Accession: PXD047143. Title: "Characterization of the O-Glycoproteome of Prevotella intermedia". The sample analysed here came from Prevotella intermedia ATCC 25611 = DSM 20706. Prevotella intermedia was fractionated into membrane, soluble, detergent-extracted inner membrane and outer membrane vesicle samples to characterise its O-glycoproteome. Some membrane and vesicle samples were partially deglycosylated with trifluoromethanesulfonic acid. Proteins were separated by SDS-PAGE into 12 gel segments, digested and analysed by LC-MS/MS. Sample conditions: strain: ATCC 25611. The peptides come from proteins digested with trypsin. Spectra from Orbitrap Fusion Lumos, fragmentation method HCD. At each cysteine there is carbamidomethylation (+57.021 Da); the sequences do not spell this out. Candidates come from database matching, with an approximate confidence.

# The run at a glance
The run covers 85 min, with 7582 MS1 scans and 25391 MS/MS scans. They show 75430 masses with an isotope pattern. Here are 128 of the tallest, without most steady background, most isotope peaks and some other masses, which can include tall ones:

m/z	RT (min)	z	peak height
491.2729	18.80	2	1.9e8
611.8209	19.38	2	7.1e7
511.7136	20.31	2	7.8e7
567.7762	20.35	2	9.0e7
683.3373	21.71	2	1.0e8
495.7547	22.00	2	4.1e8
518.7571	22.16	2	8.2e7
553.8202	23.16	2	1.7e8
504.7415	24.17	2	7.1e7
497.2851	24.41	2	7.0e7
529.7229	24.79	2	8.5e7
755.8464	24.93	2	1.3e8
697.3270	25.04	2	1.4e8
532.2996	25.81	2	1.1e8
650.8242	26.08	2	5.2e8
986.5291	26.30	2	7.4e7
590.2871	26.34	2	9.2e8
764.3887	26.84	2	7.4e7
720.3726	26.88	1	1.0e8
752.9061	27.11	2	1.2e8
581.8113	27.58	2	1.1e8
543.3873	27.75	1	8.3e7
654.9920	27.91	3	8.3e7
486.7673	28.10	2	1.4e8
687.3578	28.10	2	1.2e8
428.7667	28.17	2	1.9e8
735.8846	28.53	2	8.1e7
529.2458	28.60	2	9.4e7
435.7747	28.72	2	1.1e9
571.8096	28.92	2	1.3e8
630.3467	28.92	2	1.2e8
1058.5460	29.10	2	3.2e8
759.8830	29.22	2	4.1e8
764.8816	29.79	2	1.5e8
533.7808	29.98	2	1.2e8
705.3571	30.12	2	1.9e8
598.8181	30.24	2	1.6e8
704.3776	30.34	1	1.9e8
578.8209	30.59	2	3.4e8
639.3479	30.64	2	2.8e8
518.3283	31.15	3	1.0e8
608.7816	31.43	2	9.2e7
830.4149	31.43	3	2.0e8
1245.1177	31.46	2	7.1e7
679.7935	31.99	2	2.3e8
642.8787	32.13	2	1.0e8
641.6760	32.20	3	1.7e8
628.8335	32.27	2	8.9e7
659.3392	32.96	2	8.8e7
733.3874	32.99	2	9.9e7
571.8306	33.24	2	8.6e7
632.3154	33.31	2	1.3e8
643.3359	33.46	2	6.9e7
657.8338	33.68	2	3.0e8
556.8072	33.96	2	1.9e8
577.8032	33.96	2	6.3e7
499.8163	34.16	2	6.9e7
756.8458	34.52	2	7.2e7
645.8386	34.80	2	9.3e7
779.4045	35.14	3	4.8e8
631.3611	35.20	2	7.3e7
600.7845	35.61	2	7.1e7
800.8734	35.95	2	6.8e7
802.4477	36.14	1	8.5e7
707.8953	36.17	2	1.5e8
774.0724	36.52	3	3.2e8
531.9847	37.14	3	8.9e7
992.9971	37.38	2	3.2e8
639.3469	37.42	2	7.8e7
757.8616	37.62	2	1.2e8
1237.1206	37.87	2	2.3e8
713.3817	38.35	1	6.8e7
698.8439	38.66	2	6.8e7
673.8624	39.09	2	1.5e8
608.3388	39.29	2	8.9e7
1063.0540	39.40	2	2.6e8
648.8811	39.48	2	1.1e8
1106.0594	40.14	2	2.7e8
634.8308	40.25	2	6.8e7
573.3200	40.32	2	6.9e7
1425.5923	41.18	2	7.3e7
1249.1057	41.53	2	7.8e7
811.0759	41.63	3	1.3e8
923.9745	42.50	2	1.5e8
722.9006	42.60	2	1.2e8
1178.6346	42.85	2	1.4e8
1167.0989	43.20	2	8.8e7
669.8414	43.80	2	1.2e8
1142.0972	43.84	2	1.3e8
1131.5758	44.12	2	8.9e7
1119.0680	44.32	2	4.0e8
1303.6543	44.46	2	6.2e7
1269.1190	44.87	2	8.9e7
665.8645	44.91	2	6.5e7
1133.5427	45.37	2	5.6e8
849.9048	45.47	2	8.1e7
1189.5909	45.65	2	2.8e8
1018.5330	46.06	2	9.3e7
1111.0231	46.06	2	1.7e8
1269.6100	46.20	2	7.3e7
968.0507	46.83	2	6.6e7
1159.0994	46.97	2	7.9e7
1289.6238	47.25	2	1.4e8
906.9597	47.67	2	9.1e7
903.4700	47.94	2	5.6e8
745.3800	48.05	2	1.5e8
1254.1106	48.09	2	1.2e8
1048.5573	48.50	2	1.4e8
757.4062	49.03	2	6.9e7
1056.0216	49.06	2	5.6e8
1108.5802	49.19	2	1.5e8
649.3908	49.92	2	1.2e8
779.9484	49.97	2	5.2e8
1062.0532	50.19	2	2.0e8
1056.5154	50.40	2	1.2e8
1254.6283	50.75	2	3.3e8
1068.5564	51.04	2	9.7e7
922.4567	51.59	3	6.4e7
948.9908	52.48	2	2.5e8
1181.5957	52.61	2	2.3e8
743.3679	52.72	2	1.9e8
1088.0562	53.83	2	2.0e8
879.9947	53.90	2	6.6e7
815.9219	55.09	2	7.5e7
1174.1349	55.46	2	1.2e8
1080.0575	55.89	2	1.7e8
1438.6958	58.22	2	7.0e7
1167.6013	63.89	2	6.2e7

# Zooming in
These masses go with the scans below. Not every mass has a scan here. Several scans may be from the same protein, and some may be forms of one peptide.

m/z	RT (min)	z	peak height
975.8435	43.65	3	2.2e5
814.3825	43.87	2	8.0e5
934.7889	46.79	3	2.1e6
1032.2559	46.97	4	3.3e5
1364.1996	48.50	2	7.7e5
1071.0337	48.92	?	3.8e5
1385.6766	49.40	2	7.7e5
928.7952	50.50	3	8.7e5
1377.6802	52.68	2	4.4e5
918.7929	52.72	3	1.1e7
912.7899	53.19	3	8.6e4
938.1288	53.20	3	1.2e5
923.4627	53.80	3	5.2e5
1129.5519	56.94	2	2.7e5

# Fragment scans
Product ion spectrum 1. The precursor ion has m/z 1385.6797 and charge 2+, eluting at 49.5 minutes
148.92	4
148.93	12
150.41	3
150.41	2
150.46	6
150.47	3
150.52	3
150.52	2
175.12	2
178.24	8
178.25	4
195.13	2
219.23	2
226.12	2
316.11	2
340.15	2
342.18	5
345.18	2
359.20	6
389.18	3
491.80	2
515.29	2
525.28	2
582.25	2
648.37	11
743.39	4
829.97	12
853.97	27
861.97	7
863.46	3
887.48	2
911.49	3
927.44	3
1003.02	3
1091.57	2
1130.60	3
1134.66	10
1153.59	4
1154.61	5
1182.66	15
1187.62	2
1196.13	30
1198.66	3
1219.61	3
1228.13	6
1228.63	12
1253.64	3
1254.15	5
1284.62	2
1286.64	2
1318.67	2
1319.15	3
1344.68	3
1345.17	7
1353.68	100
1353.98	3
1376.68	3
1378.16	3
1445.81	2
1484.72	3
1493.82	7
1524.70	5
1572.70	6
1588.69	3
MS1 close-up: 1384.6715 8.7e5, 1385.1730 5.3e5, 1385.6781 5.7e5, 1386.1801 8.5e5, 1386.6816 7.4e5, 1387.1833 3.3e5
Ion assignments: 175.12 (y1) | 359.20 (y3) | 515.29 (y5) | 743.39 (y7) | 1182.66 (y11) | 1493.82 (y14) | 853.97 (y16^2+) | 911.49 (y17^2+) | 1154.61 (y21^2+) | 1228.13 (y22^2+) | 316.11 (b3) | 1588.69 (b14) | 342.18 (y3-17) | 1196.13 (y22-64^2+) | 1219.61 (y22-17^2+) | 1524.70 (b14-64) | 1353.68 (parent-64^2+) | 1376.68 (parent-18^2+) | 1228.63 (y22^2+ iso1)
Possible sequences:
* AEDM[Oxidation]PFLEDGRPVDLVLNPMGVPSR [0.90]
Source protein: DNA-directed RNA polymerase subunit beta (rpoB, A0A2D3LHQ5)

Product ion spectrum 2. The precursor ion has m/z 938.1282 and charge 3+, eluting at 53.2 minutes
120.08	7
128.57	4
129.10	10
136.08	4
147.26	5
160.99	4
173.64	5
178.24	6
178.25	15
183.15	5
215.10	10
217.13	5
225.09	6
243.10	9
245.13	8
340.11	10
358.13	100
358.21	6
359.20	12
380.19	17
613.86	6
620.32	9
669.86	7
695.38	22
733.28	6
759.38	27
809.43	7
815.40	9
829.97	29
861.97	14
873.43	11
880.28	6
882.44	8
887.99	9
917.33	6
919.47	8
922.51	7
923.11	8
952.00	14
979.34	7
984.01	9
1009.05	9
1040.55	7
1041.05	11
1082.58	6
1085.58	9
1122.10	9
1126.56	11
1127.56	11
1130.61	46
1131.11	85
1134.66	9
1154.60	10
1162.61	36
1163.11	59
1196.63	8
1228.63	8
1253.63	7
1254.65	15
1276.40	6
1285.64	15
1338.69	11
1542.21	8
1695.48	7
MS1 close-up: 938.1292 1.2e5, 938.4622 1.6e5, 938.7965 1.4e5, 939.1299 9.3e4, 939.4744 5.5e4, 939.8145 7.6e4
Ion assignments: 359.20 (y3) | 759.38 (y7) | 380.19 (y7^2+) | 873.43 (y8) | 1085.58 (y10) | 861.97 (y16^2+) | 919.47 (y17^2+) | 984.01 (y18^2+) | 1040.55 (y19^2+) | 1162.61 (y21^2+) | 1285.64 (y23^2+) | 243.10 (b2) | 358.13 (b3) | 733.28 (b6) | 695.38 (y7-64) | 809.43 (y8-64) | 922.51 (y9-64) | 1134.66 (y11-64) | 829.97 (y16-64^2+) | 952.00 (y18-64^2+) | 1130.61 (y21-64^2+) | 225.09 (b2-18) | 340.11 (b3-18) | 215.10 (a2) | 358.21 (int. PFL) | 120.08 (imm. F) | 1041.05 (y19^2+ iso1) | 1131.11 (y21-64^2+ iso1) | 1163.11 (y21^2+ iso1)
Possible sequences:
* [Acetyl]-AEDMPFLEDGRPVDLVLNPM[Oxidation]GVPSR [0.35]
Source protein: DNA-directed RNA polymerase subunit beta (rpoB, A0A2D3LHQ5), if the peptide is right

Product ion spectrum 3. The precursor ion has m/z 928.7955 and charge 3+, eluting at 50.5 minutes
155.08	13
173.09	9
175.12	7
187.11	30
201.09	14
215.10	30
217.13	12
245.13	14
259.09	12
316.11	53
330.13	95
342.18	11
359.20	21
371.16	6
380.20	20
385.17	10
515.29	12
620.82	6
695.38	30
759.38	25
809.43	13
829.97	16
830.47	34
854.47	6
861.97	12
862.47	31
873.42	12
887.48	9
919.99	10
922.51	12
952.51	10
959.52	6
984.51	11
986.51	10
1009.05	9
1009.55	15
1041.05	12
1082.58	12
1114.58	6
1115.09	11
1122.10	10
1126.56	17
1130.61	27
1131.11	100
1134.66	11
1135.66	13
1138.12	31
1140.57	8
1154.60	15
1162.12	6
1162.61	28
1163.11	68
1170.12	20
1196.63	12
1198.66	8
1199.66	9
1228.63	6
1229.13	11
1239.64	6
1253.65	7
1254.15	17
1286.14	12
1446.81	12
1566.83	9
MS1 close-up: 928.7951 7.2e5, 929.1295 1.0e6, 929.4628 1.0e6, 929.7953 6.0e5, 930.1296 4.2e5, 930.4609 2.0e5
Ion assignments: 175.12 (y1) | 359.20 (y3) | 515.29 (y5) | 759.38 (y7) | 380.20 (y7^2+) | 873.42 (y8) | 986.51 (y9) | 1198.66 (y11) | 861.97 (y16^2+) | 1162.61 (y21^2+) | 215.10 (b2) | 330.13 (b3) | 342.18 (y3-17) | 695.38 (y7-64) | 809.43 (y8-64) | 922.51 (y9-64) | 1134.66 (y11-64) | 829.97 (y16-64^2+) | 1130.61 (y21-64^2+) | 187.11 (a2) | 1135.66 (y11-64 iso1) | 1163.11 (y21^2+ iso1) | 1199.66 (y11 iso1)
Possible sequences:
* AE[Methyl]DMPFLEDGRPVDLVLNPM[Oxidation]GVPSR [0.30]
* AED[Methyl]MPFLEDGRPVDLVLNPM[Oxidation]GVPSR [0.05]
Localization is not certain.
Source protein: DNA-directed RNA polymerase subunit beta (rpoB, A0A2D3LHQ5), if the peptide is right

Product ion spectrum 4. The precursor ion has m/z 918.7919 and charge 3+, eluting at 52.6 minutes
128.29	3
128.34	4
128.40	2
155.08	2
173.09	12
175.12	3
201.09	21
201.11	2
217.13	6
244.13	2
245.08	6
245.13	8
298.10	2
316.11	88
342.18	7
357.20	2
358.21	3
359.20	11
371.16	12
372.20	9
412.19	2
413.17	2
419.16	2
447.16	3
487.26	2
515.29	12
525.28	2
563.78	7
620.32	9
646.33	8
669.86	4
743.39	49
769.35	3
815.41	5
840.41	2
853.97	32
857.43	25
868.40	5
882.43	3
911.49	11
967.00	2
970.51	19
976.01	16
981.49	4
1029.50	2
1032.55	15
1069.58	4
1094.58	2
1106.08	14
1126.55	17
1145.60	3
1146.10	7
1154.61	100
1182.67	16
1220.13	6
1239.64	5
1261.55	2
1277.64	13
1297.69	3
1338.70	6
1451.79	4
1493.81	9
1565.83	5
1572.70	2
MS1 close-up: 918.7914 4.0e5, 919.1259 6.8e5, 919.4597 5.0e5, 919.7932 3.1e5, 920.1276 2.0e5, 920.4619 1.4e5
Compared with scan 1, this peptide measures about 15.99 Da lighter. The peaks in common include that scan's y3, y5, y7, y11, y14, y16^2+, y17^2+ and y21^2+. Shifted by that mass, divided by the ion's charge: that scan's b14 to 1572.70, y22^2+ to 1220.13.
Ion assignments: 175.12 (y1) | 359.20 (y3) | 515.29 (y5) | 646.33 (y6) | 743.39 (y7) | 372.20 (y7^2+) | 857.43 (y8) | 970.51 (y9) | 1069.58 (y10) | 1182.67 (y11) | 1297.69 (y12) | 1493.81 (y14) | 853.97 (y16^2+) | 911.49 (y17^2+) | 976.01 (y18^2+) | 1032.55 (y19^2+) | 1106.08 (y20^2+) | 1154.61 (y21^2+) | 1220.13 (y22^2+) | 1277.64 (y23^2+) | 201.09 (b2) | 316.11 (b3) | 447.16 (b4) | 1261.55 (b11) | 1572.70 (b14) | 342.18 (y3-17) | 840.41 (y8-17) | 967.00 (y18-18^2+) | 1145.60 (y21-18^2+) | 1146.10 (y21-17^2+) | 298.10 (b3-18) | 173.09 (a2) | 419.16 (a4) | 217.13 (int. PF-28) | 245.08 (int. ED) | 245.13 (int. PF) | 358.21 (int. PFL) | 487.26 (int. PFLE)
Possible sequences:
* AEDMPFLEDGRPVDLVLNPMGVPSR [0.99]
Source protein: DNA-directed RNA polymerase subunit beta (rpoB, A0A2D3LHQ5)

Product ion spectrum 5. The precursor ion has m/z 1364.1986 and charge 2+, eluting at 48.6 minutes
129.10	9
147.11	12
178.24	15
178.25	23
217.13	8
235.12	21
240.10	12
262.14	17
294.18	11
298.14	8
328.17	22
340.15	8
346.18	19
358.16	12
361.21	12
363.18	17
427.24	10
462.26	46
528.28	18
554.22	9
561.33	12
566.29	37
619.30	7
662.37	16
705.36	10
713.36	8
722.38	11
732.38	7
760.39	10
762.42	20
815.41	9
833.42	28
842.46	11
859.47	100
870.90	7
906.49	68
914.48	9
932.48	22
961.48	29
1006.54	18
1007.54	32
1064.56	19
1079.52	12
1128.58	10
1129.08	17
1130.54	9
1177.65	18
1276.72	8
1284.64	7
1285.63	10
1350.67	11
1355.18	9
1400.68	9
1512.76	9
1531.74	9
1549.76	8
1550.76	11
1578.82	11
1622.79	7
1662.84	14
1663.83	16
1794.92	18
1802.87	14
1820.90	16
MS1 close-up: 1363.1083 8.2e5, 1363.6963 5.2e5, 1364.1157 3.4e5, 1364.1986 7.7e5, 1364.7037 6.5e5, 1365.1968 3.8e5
Ion assignments: 147.11 (y1) | 262.14 (y2) | 361.21 (y3) | 462.26 (y4) | 561.33 (y5) | 662.37 (y6) | 906.49 (y8) | 1007.54 (y9) | 1064.56 (y10) | 1177.65 (y11) | 1276.72 (y12) | 1794.92 (y17) | 1128.58 (y21^2+) | 358.16 (b3) | 705.36 (b6) | 833.42 (b7) | 932.48 (b8) | 1549.76 (b14) | 1662.84 (b15) | 1820.90 (b17) | 129.10 (y1-18) | 340.15 (b3-18) | 815.41 (b7-18) | 914.48 (b8-18) | 1130.54 (b10-18) | 1531.74 (b14-18) | 1355.18 (parent-17^2+) | 235.12 (int. PH) | 328.17 (int. TPF-18) | 346.18 (int. TPF) | 363.18 (int. PHQ) | 1129.08 (y21^2+ iso1) | 1550.76 (b14 iso1) | 1663.83 (b15 iso1)
Possible sequences:
* ELDLPHQVTDNTSVLGTPFTVTVDK with an M+1 precursor [0.99]
Source protein: Riboflavin biosynthesis protein RibBA (ribBA, A0A2A6EET6)

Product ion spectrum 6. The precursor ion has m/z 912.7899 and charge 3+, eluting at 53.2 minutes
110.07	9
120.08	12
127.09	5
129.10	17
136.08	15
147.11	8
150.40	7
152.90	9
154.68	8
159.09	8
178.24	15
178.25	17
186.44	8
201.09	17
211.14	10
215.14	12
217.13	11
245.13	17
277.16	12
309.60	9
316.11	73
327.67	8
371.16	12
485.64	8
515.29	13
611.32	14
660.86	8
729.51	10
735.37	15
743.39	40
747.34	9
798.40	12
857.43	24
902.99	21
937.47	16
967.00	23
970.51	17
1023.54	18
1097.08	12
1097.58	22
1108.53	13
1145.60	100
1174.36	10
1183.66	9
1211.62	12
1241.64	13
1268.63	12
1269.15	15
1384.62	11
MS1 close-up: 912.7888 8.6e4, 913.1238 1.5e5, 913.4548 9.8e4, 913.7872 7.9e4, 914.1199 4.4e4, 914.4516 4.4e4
Ion assignments: 515.29 (y5) | 743.39 (y7) | 857.43 (y8) | 970.51 (y9) | 967.00 (y18^2+) | 1023.54 (y19^2+) | 1097.08 (y20^2+) | 1145.60 (y21^2+) | 1268.63 (y23^2+) | 201.09 (b2) | 316.11 (b3) | 217.13 (int. PF-28) | 245.13 (int. PF) | 120.08 (imm. F) | 1097.58 (y20^2+ iso1)
Possible sequences:
* AEDMPFLEDGRPVD[Dehydrated]LVLNPMGVPSR [0.15]
* AEDMPFLED[Dehydrated]GRPVDLVLNPMGVPSR [0.15]
Localization is not certain.
Source protein: DNA-directed RNA polymerase subunit beta (rpoB, A0A2D3LHQ5), if the peptide is right

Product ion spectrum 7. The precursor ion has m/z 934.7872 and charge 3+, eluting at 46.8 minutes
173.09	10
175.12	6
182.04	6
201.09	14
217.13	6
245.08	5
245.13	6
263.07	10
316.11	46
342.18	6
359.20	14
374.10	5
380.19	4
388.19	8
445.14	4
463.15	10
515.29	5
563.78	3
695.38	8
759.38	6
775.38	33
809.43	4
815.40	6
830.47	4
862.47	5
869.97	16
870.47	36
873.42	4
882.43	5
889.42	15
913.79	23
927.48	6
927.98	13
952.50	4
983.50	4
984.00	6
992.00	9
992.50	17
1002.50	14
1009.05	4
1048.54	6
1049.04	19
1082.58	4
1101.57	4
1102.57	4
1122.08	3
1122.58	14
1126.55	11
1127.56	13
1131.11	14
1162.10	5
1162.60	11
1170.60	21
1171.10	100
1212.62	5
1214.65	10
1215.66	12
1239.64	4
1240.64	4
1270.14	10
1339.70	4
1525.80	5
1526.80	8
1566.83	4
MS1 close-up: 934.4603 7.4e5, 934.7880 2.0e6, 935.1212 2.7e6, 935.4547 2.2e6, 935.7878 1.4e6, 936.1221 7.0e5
Compared with scan 1, this peptide measures about 31.99 Da heavier. The peaks in common include scan 1's b3, y1, y3 and y5. Shifted by that mass, divided by the ion's charge: that scan's y7 to 775.38, y11 to 1214.65, y14 to 1525.80, y16^2+ to 869.97, y17^2+ to 927.48.
Ion assignments: 175.12 (y1) | 359.20 (y3) | 515.29 (y5) | 775.38 (y7) | 388.19 (y7^2+) | 889.42 (y8) | 1002.50 (y9) | 1101.57 (y10) | 1214.65 (y11) | 1525.80 (y14) | 869.97 (y16^2+) | 927.48 (y17^2+) | 992.00 (y18^2+) | 1048.54 (y19^2+) | 1122.08 (y20^2+) | 1170.60 (y21^2+) | 201.09 (b2) | 316.11 (b3) | 463.15 (b4) | 342.18 (y3-17) | 1162.10 (y21-17^2+) | 445.14 (b4-18) | 173.09 (a2) | 927.98 (y17^2+ iso1) | 992.50 (y18^2+ iso1) | 1102.57 (y10 iso1) | 1162.60 (y21-17^2+ iso1) | 1215.66 (y11 iso1) | 1526.80 (y14 iso1)
Possible sequences:
* AEDM[Oxidation]PFLEDGRPVDLVLNPM[Dioxidation]GVPSR [0.90]
Source protein: DNA-directed RNA polymerase subunit beta (rpoB, A0A2D3LHQ5)

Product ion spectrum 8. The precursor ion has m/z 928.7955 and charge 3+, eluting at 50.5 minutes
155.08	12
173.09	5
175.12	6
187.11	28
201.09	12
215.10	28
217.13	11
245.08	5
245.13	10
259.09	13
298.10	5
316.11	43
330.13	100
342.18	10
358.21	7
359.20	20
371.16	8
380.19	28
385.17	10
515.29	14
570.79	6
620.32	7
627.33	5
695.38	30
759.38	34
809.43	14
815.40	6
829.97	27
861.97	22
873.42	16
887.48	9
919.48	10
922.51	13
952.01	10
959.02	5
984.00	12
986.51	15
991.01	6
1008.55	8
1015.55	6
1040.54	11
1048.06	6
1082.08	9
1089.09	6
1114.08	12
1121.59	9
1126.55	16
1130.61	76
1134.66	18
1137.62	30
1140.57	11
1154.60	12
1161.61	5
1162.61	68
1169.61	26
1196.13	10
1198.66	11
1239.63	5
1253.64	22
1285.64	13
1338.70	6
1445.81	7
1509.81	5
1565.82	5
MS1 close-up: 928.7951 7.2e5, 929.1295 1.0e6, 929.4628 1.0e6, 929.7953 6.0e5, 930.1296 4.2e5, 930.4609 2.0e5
Compared with scan 1, this peptide measures about 14.02 Da heavier. The peaks in common include that scan's y1, y3 and y5. Moved by the same mass: that scan's b3 to 330.13.
Ion assignments: 175.12 (y1) | 359.20 (y3) | 515.29 (y5) | 759.38 (y7) | 380.19 (y7^2+) | 873.42 (y8) | 986.51 (y9) | 1198.66 (y11) | 1509.81 (y14) | 861.97 (y16^2+) | 919.48 (y17^2+) | 984.00 (y18^2+) | 1040.54 (y19^2+) | 1114.08 (y20^2+) | 1162.61 (y21^2+) | 1285.64 (y23^2+) | 215.10 (b2) | 330.13 (b3) | 342.18 (y3-17) | 695.38 (y7-64) | 809.43 (y8-64) | 922.51 (y9-64) | 1134.66 (y11-64) | 1445.81 (y14-64) | 829.97 (y16-64^2+) | 887.48 (y17-64^2+) | 952.01 (y18-64^2+) | 1008.55 (y19-64^2+) | 1082.08 (y20-64^2+) | 1130.61 (y21-64^2+) | 1253.64 (y23-64^2+) | 187.11 (a2) | 217.13 (int. PF-28) | 245.08 (int. ED) | 245.13 (int. PF) | 259.09 (int. E[Methyl]D) | 358.21 (int. PFL)
Possible sequences:
* AE[Methyl]DMPFLEDGRPVDLVLNPM[Oxidation]GVPSR [0.85]
Source protein: DNA-directed RNA polymerase subunit beta (rpoB, A0A2D3LHQ5)

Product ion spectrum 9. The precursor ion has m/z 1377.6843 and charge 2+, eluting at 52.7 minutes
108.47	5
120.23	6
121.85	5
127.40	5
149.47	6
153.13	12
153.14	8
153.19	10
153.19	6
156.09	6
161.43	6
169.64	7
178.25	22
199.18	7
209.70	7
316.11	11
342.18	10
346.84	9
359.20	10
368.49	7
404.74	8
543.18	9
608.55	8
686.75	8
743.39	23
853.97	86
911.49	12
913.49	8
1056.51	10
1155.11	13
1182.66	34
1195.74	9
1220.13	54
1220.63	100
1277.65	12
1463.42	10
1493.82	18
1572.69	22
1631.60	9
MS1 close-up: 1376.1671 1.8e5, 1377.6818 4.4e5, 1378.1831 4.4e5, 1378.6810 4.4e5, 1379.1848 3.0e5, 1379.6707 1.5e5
The same neutral mass as scan 4, in a different charge state and at about the same time. The peaks in common include that scan's y3, y7, y11, y14, y16^2+, y17^2+, y22^2+ and y23^2+.
Ion assignments: 359.20 (y3) | 743.39 (y7) | 1182.66 (y11) | 1493.82 (y14) | 853.97 (y16^2+) | 911.49 (y17^2+) | 1220.13 (y22^2+) | 1277.65 (y23^2+) | 316.11 (b3) | 1572.69 (b14) | 342.18 (y3-17) | 1220.63 (y22^2+ iso1)
Possible sequences:
* AEDMPFLEDGRPVDLVLNPMGVPSR [0.90]
Source protein: DNA-directed RNA polymerase subunit beta (rpoB, A0A2D3LHQ5)

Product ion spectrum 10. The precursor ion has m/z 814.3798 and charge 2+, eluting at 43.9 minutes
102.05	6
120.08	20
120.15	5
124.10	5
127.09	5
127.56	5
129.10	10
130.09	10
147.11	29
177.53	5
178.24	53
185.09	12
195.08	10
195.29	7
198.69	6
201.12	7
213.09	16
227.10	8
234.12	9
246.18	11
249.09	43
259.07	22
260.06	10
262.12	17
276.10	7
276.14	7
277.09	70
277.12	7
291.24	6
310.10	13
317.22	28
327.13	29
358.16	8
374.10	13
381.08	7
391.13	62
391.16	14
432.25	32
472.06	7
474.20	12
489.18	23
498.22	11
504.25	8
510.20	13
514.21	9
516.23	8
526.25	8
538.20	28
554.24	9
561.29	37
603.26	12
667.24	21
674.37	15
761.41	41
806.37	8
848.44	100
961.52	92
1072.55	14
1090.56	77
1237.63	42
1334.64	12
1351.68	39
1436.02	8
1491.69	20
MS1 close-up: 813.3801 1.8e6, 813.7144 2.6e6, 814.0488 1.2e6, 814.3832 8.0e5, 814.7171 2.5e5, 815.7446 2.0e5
Ion assignments: 147.11 (y1) | 246.18 (y2) | 317.22 (y3) | 432.25 (y4) | 561.29 (y5) | 674.37 (y6) | 761.41 (y7) | 848.44 (y8) | 961.52 (y9) | 1090.56 (y10) | 1237.63 (y11) | 1351.68 (y12) | 277.09 (b2) | 391.13 (b3) | 538.20 (b4) | 667.24 (b5) | 129.10 (y1-18) | 130.09 (y1-17) | 1072.55 (y10-18) | 1334.64 (y12-17) | 213.09 (b2-64) | 259.07 (b2-18) | 327.13 (b3-64) | 374.10 (b3-17) | 474.20 (b4-64) | 249.09 (a2) | 510.20 (a4) | 201.12 (int. LS) | 234.12 (int. NF-28) | 262.12 (int. NF) | 358.16 (int. IED) | 391.16 (int. ENF) | 504.25 (int. NFEL) | 102.05 (imm. E) | 120.08 (imm. F)
Possible sequences:
* M[Oxidation]ENFELSSIEDAVK [0.99]
Source protein: Riboflavin biosynthesis protein RibBA (ribBA, A0A2A6EET6)

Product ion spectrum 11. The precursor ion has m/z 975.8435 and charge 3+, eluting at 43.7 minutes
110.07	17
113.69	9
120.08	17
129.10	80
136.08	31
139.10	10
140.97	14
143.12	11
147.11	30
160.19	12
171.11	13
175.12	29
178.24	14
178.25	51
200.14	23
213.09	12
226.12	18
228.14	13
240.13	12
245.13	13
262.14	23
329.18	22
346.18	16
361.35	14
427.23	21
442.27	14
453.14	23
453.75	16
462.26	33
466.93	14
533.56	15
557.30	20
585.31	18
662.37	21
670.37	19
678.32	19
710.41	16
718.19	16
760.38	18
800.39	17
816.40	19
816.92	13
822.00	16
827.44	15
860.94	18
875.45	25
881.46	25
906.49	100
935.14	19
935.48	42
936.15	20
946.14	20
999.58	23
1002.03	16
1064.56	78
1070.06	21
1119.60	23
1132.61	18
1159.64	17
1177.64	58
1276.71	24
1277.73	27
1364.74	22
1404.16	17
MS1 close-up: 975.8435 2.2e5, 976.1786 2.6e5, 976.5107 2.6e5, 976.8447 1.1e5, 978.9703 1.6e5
Ion assignments: 147.11 (y1) | 262.14 (y2) | 462.26 (y4) | 662.37 (y6) | 906.49 (y8) | 453.75 (y8^2+) | 1064.56 (y10) | 1177.64 (y11) | 1276.71 (y12) | 200.14 (b2) | 329.18 (b3) | 442.27 (b4) | 557.30 (b5) | 670.37 (b6) | 129.10 (y1-18) | 1159.64 (y11-18) | 816.40 (b15-18^2+) | 346.18 (int. TPF) | 678.32 (int. PHQVTD) | 110.07 (imm. H) | 120.08 (imm. F) | 1277.73 (y12 iso1)
Possible sequences:
* AKELDLPHQVTDNTSVLGTPFTVTVDK [0.99]
Source protein: Riboflavin biosynthesis protein RibBA (ribBA, A0A2A6EET6)

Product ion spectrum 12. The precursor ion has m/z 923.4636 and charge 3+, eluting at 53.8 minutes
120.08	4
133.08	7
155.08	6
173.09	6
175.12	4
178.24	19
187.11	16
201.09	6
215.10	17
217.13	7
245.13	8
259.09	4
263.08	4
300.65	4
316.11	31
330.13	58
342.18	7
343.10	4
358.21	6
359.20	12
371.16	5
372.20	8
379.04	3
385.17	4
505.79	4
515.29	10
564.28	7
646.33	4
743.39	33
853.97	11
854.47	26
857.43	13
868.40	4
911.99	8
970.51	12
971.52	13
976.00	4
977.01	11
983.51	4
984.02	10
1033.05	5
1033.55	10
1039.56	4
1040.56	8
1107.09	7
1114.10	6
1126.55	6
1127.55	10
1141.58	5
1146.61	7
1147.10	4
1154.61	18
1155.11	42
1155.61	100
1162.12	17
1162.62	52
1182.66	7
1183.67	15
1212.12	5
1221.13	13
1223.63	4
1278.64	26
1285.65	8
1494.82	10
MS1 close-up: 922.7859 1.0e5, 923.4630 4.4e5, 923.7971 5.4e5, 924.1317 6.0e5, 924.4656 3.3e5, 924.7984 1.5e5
Against scan 9, the neutral mass is about 14.01 Da heavier. Recurring here: scan 9's y3, y7, y11 and y16^2+. Moved by the same mass: that scan's b3 to 330.13.
Ion assignments: 175.12 (y1) | 359.20 (y3) | 515.29 (y5) | 646.33 (y6) | 743.39 (y7) | 372.20 (y7^2+) | 857.43 (y8) | 970.51 (y9) | 1182.66 (y11) | 853.97 (y16^2+) | 976.00 (y18^2+) | 1154.61 (y21^2+) | 215.10 (b2) | 330.13 (b3) | 1127.55 (b20^2+) | 342.18 (y3-17) | 187.11 (a2) | 358.21 (int. PFL) | 120.08 (imm. F) | 971.52 (y9 iso1) | 1155.11 (y21^2+ iso1) | 1155.61 (y21^2+ iso2)
Possible sequences:
* AE[Methyl]DMPFLEDGRPVDLVLNPMGVPSR [0.80]
* AED[Methyl]MPFLEDGRPVDLVLNPMGVPSR [0.10]
Localization is not certain.
Source protein: DNA-directed RNA polymerase subunit beta (rpoB, A0A2D3LHQ5)

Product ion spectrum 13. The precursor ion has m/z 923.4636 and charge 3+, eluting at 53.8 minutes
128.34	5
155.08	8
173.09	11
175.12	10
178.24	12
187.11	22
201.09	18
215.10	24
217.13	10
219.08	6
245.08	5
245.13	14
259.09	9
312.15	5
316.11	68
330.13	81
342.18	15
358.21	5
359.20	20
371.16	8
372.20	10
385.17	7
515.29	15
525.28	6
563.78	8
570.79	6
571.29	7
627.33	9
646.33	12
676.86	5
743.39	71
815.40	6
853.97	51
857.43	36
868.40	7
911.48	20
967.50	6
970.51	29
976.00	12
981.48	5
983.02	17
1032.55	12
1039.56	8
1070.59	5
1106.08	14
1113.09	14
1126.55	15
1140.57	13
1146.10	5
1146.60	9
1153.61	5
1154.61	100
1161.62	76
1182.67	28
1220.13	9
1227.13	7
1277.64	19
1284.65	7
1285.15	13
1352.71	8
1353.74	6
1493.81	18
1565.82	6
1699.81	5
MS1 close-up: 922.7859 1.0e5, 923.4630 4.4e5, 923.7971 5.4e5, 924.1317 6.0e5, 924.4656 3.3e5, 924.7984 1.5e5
Compared with scan 9, the neutral mass is about 14.01 Da heavier. The peaks in common include scan 9's y3, y7, y11, y14, y16^2+, y17^2+, y22^2+ and y23^2+. Shifted by that mass: that scan's b3 to 330.13.
Ion assignments: 175.12 (y1) | 359.20 (y3) | 515.29 (y5) | 646.33 (y6) | 743.39 (y7) | 372.20 (y7^2+) | 857.43 (y8) | 970.51 (y9) | 1182.67 (y11) | 1493.81 (y14) | 853.97 (y16^2+) | 911.48 (y17^2+) | 976.00 (y18^2+) | 1032.55 (y19^2+) | 1106.08 (y20^2+) | 1154.61 (y21^2+) | 1220.13 (y22^2+) | 1277.64 (y23^2+) | 215.10 (b2) | 330.13 (b3) | 1699.81 (b15) | 342.18 (y3-17) | 967.50 (y18-17^2+) | 1146.10 (y21-17^2+) | 187.11 (a2) | 217.13 (int. PF-28) | 245.08 (int. ED) | 245.13 (int. PF) | 259.09 (int. E[Methyl]D) | 312.15 (int. PVD) | 358.21 (int. PFL) | 1146.60 (y21-17^2+ iso1)
Possible sequences:
* AE[Methyl]DMPFLEDGRPVDLVLNPMGVPSR [0.60]
* AEDMPFLE[Methyl]DGRPVDLVLNPMGVPSR [0.20]
* AED[Methyl]MPFLEDGRPVDLVLNPMGVPSR [0.05]
Localization is not certain.
Source protein: DNA-directed RNA polymerase subunit beta (rpoB, A0A2D3LHQ5)

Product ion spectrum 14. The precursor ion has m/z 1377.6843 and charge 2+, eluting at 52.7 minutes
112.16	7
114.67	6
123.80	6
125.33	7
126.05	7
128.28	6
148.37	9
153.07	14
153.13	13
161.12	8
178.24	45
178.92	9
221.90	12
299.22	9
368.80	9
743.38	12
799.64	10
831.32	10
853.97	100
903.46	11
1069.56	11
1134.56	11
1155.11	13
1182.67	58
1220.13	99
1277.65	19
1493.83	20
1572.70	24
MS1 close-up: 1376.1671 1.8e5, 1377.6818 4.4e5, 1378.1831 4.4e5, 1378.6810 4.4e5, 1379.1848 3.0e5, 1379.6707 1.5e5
Same precursor as scan 9 and at about the same time. Recurring here: that scan's b14, y7, y11, y14, y16^2+, y22^2+ and y23^2+.
Ion assignments: 743.38 (y7) | 1069.56 (y10) | 1182.67 (y11) | 1493.83 (y14) | 853.97 (y16^2+) | 1220.13 (y22^2+) | 1277.65 (y23^2+) | 1572.70 (b14)
Possible sequences:
* AEDMPFLEDGRPVDLVLNPMGVPSR [0.90]
Source protein: DNA-directed RNA polymerase subunit beta (rpoB, A0A2D3LHQ5)

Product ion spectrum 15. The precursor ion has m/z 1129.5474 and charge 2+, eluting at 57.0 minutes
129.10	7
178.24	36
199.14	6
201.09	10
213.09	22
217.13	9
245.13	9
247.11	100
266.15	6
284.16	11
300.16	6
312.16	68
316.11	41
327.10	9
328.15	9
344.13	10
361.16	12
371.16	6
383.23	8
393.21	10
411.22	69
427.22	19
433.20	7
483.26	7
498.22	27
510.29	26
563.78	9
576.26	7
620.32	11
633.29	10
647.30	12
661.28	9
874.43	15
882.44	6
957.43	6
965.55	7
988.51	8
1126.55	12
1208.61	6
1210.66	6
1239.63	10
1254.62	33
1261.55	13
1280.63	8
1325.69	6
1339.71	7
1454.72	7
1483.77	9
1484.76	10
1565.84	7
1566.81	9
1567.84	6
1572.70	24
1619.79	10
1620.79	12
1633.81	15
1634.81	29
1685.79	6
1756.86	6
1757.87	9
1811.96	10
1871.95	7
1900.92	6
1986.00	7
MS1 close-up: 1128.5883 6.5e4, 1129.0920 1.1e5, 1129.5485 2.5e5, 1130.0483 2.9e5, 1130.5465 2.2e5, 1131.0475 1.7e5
Compared with scan 4, the neutral mass is about 496.27 Da lighter. Shared peaks include scan 4's b2, b3, b11 and b14. Moved by the same mass: that scan's y7 to 247.11 (y2 here), y8 to 361.16 (y3 here).
Ion assignments: 247.11 (y2) | 361.16 (y3) | 1210.66 (y11) | 1325.69 (y12) | 1454.72 (y13) | 1567.84 (y14) | 1811.96 (y16) | 201.09 (b2) | 316.11 (b3) | 1261.55 (b11) | 1572.70 (b14) | 1685.79 (b15) | 344.13 (y3-17) | 312.16 (int. PVD)
Possible sequences:
* AEDMPFLEDGRPVDLVLNPM [0.99]
Source protein: DNA-directed RNA polymerase subunit beta (rpoB, A0A2D3LHQ5)

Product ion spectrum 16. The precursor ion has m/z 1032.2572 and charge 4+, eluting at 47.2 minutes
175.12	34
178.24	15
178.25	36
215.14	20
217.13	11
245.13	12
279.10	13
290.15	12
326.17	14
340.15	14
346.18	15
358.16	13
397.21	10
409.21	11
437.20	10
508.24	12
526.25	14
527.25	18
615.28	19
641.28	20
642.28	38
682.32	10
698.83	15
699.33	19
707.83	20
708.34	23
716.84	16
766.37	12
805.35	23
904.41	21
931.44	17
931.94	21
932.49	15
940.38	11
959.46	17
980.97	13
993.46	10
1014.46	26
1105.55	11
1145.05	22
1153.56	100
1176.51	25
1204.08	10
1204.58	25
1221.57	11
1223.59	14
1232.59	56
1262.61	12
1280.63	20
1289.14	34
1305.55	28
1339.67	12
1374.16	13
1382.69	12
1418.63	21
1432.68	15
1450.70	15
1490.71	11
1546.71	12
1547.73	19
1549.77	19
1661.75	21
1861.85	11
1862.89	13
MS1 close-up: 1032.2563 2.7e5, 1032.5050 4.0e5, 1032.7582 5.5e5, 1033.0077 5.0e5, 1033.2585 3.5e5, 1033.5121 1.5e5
Ion assignments: 175.12 (y1) | 290.15 (y2) | 615.28 (y5) | 959.46 (y9) | 1176.51 (y11) | 1305.55 (y12) | 1418.63 (y13) | 1661.75 (y15) | 931.44 (y17^2+) | 980.97 (y18^2+) | 1153.56 (y21^2+) | 1204.08 (y22^2+) | 1232.59 (y23^2+) | 1289.14 (y24^2+) | 358.16 (b3) | 932.49 (b8) | 1262.61 (b11) | 682.32 (b12^2+) | 1145.05 (y21-17^2+) | 1223.59 (y23-18^2+) | 1280.63 (y24-17^2+) | 340.15 (b3-18) | 716.84 (b13-18^2+) | 766.37 (b14-18^2+) | 215.14 (a2) | 217.13 (int. PF-28) | 245.13 (int. PF) | 326.17 (int. DLP) | 346.18 (int. TPF) | 931.94 (y17^2+ iso1) | 1204.58 (y22^2+ iso1)
Possible sequences:
* ELDLPHQVTDNTSVLGTPFTVTVDKLEGCSTGVSTHDR [0.99]
Source protein: Riboflavin biosynthesis protein RibBA (ribBA, A0A2A6EET6)

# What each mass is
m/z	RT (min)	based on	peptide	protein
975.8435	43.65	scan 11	AKELDLPHQVTDNTSVLGTPFTVTVDK	ribBA
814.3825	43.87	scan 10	M[Oxidation]ENFELSSIEDAVK	ribBA
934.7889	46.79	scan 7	AEDM[Oxidation]PFLEDGRPVDLVLNPM[Dioxidation]GVPSR	rpoB
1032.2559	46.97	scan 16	ELDLPHQVTDNTSVLGTPFTVTVDKLEGCSTGVSTHDR	ribBA
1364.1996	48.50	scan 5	ELDLPHQVTDNTSVLGTPFTVTVDK with an M+1 precursor	ribBA
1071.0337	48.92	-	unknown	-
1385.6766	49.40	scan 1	AEDM[Oxidation]PFLEDGRPVDLVLNPMGVPSR	rpoB
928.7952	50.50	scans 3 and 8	AE[Methyl]DMPFLEDGRPVDLVLNPM[Oxidation]GVPSR	rpoB
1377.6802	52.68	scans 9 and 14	AEDMPFLEDGRPVDLVLNPMGVPSR	rpoB
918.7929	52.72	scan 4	AEDMPFLEDGRPVDLVLNPMGVPSR	rpoB
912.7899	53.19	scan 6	AEDMPFLEDGRPVD[Dehydrated]LVLNPMGVPSR (only a guess)	rpoB, if the peptide is right
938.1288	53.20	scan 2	[Acetyl]-AEDMPFLEDGRPVDLVLNPM[Oxidation]GVPSR (only a guess)	rpoB, if the peptide is right
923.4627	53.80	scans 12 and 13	AE[Methyl]DMPFLEDGRPVDLVLNPMGVPSR (site uncertain)	rpoB
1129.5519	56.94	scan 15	AEDMPFLEDGRPVDLVLNPM	rpoB

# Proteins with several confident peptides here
- Scans 1, 4, 7, 8, 9, 12, 13, 14 and 15: 2 peptides of DNA-directed RNA polymerase subunit beta (rpoB, A0A2D3LHQ5). These scans cover residues 1065-1089 of its 1269 residues. Scans 2, 3 and 6 may belong here too.
- Scans 5, 10, 11 and 16: 4 peptides of Riboflavin biosynthesis protein RibBA (ribBA, A0A2A6EET6). These scans cover residues 1-14 and 68-107 of its 402 residues.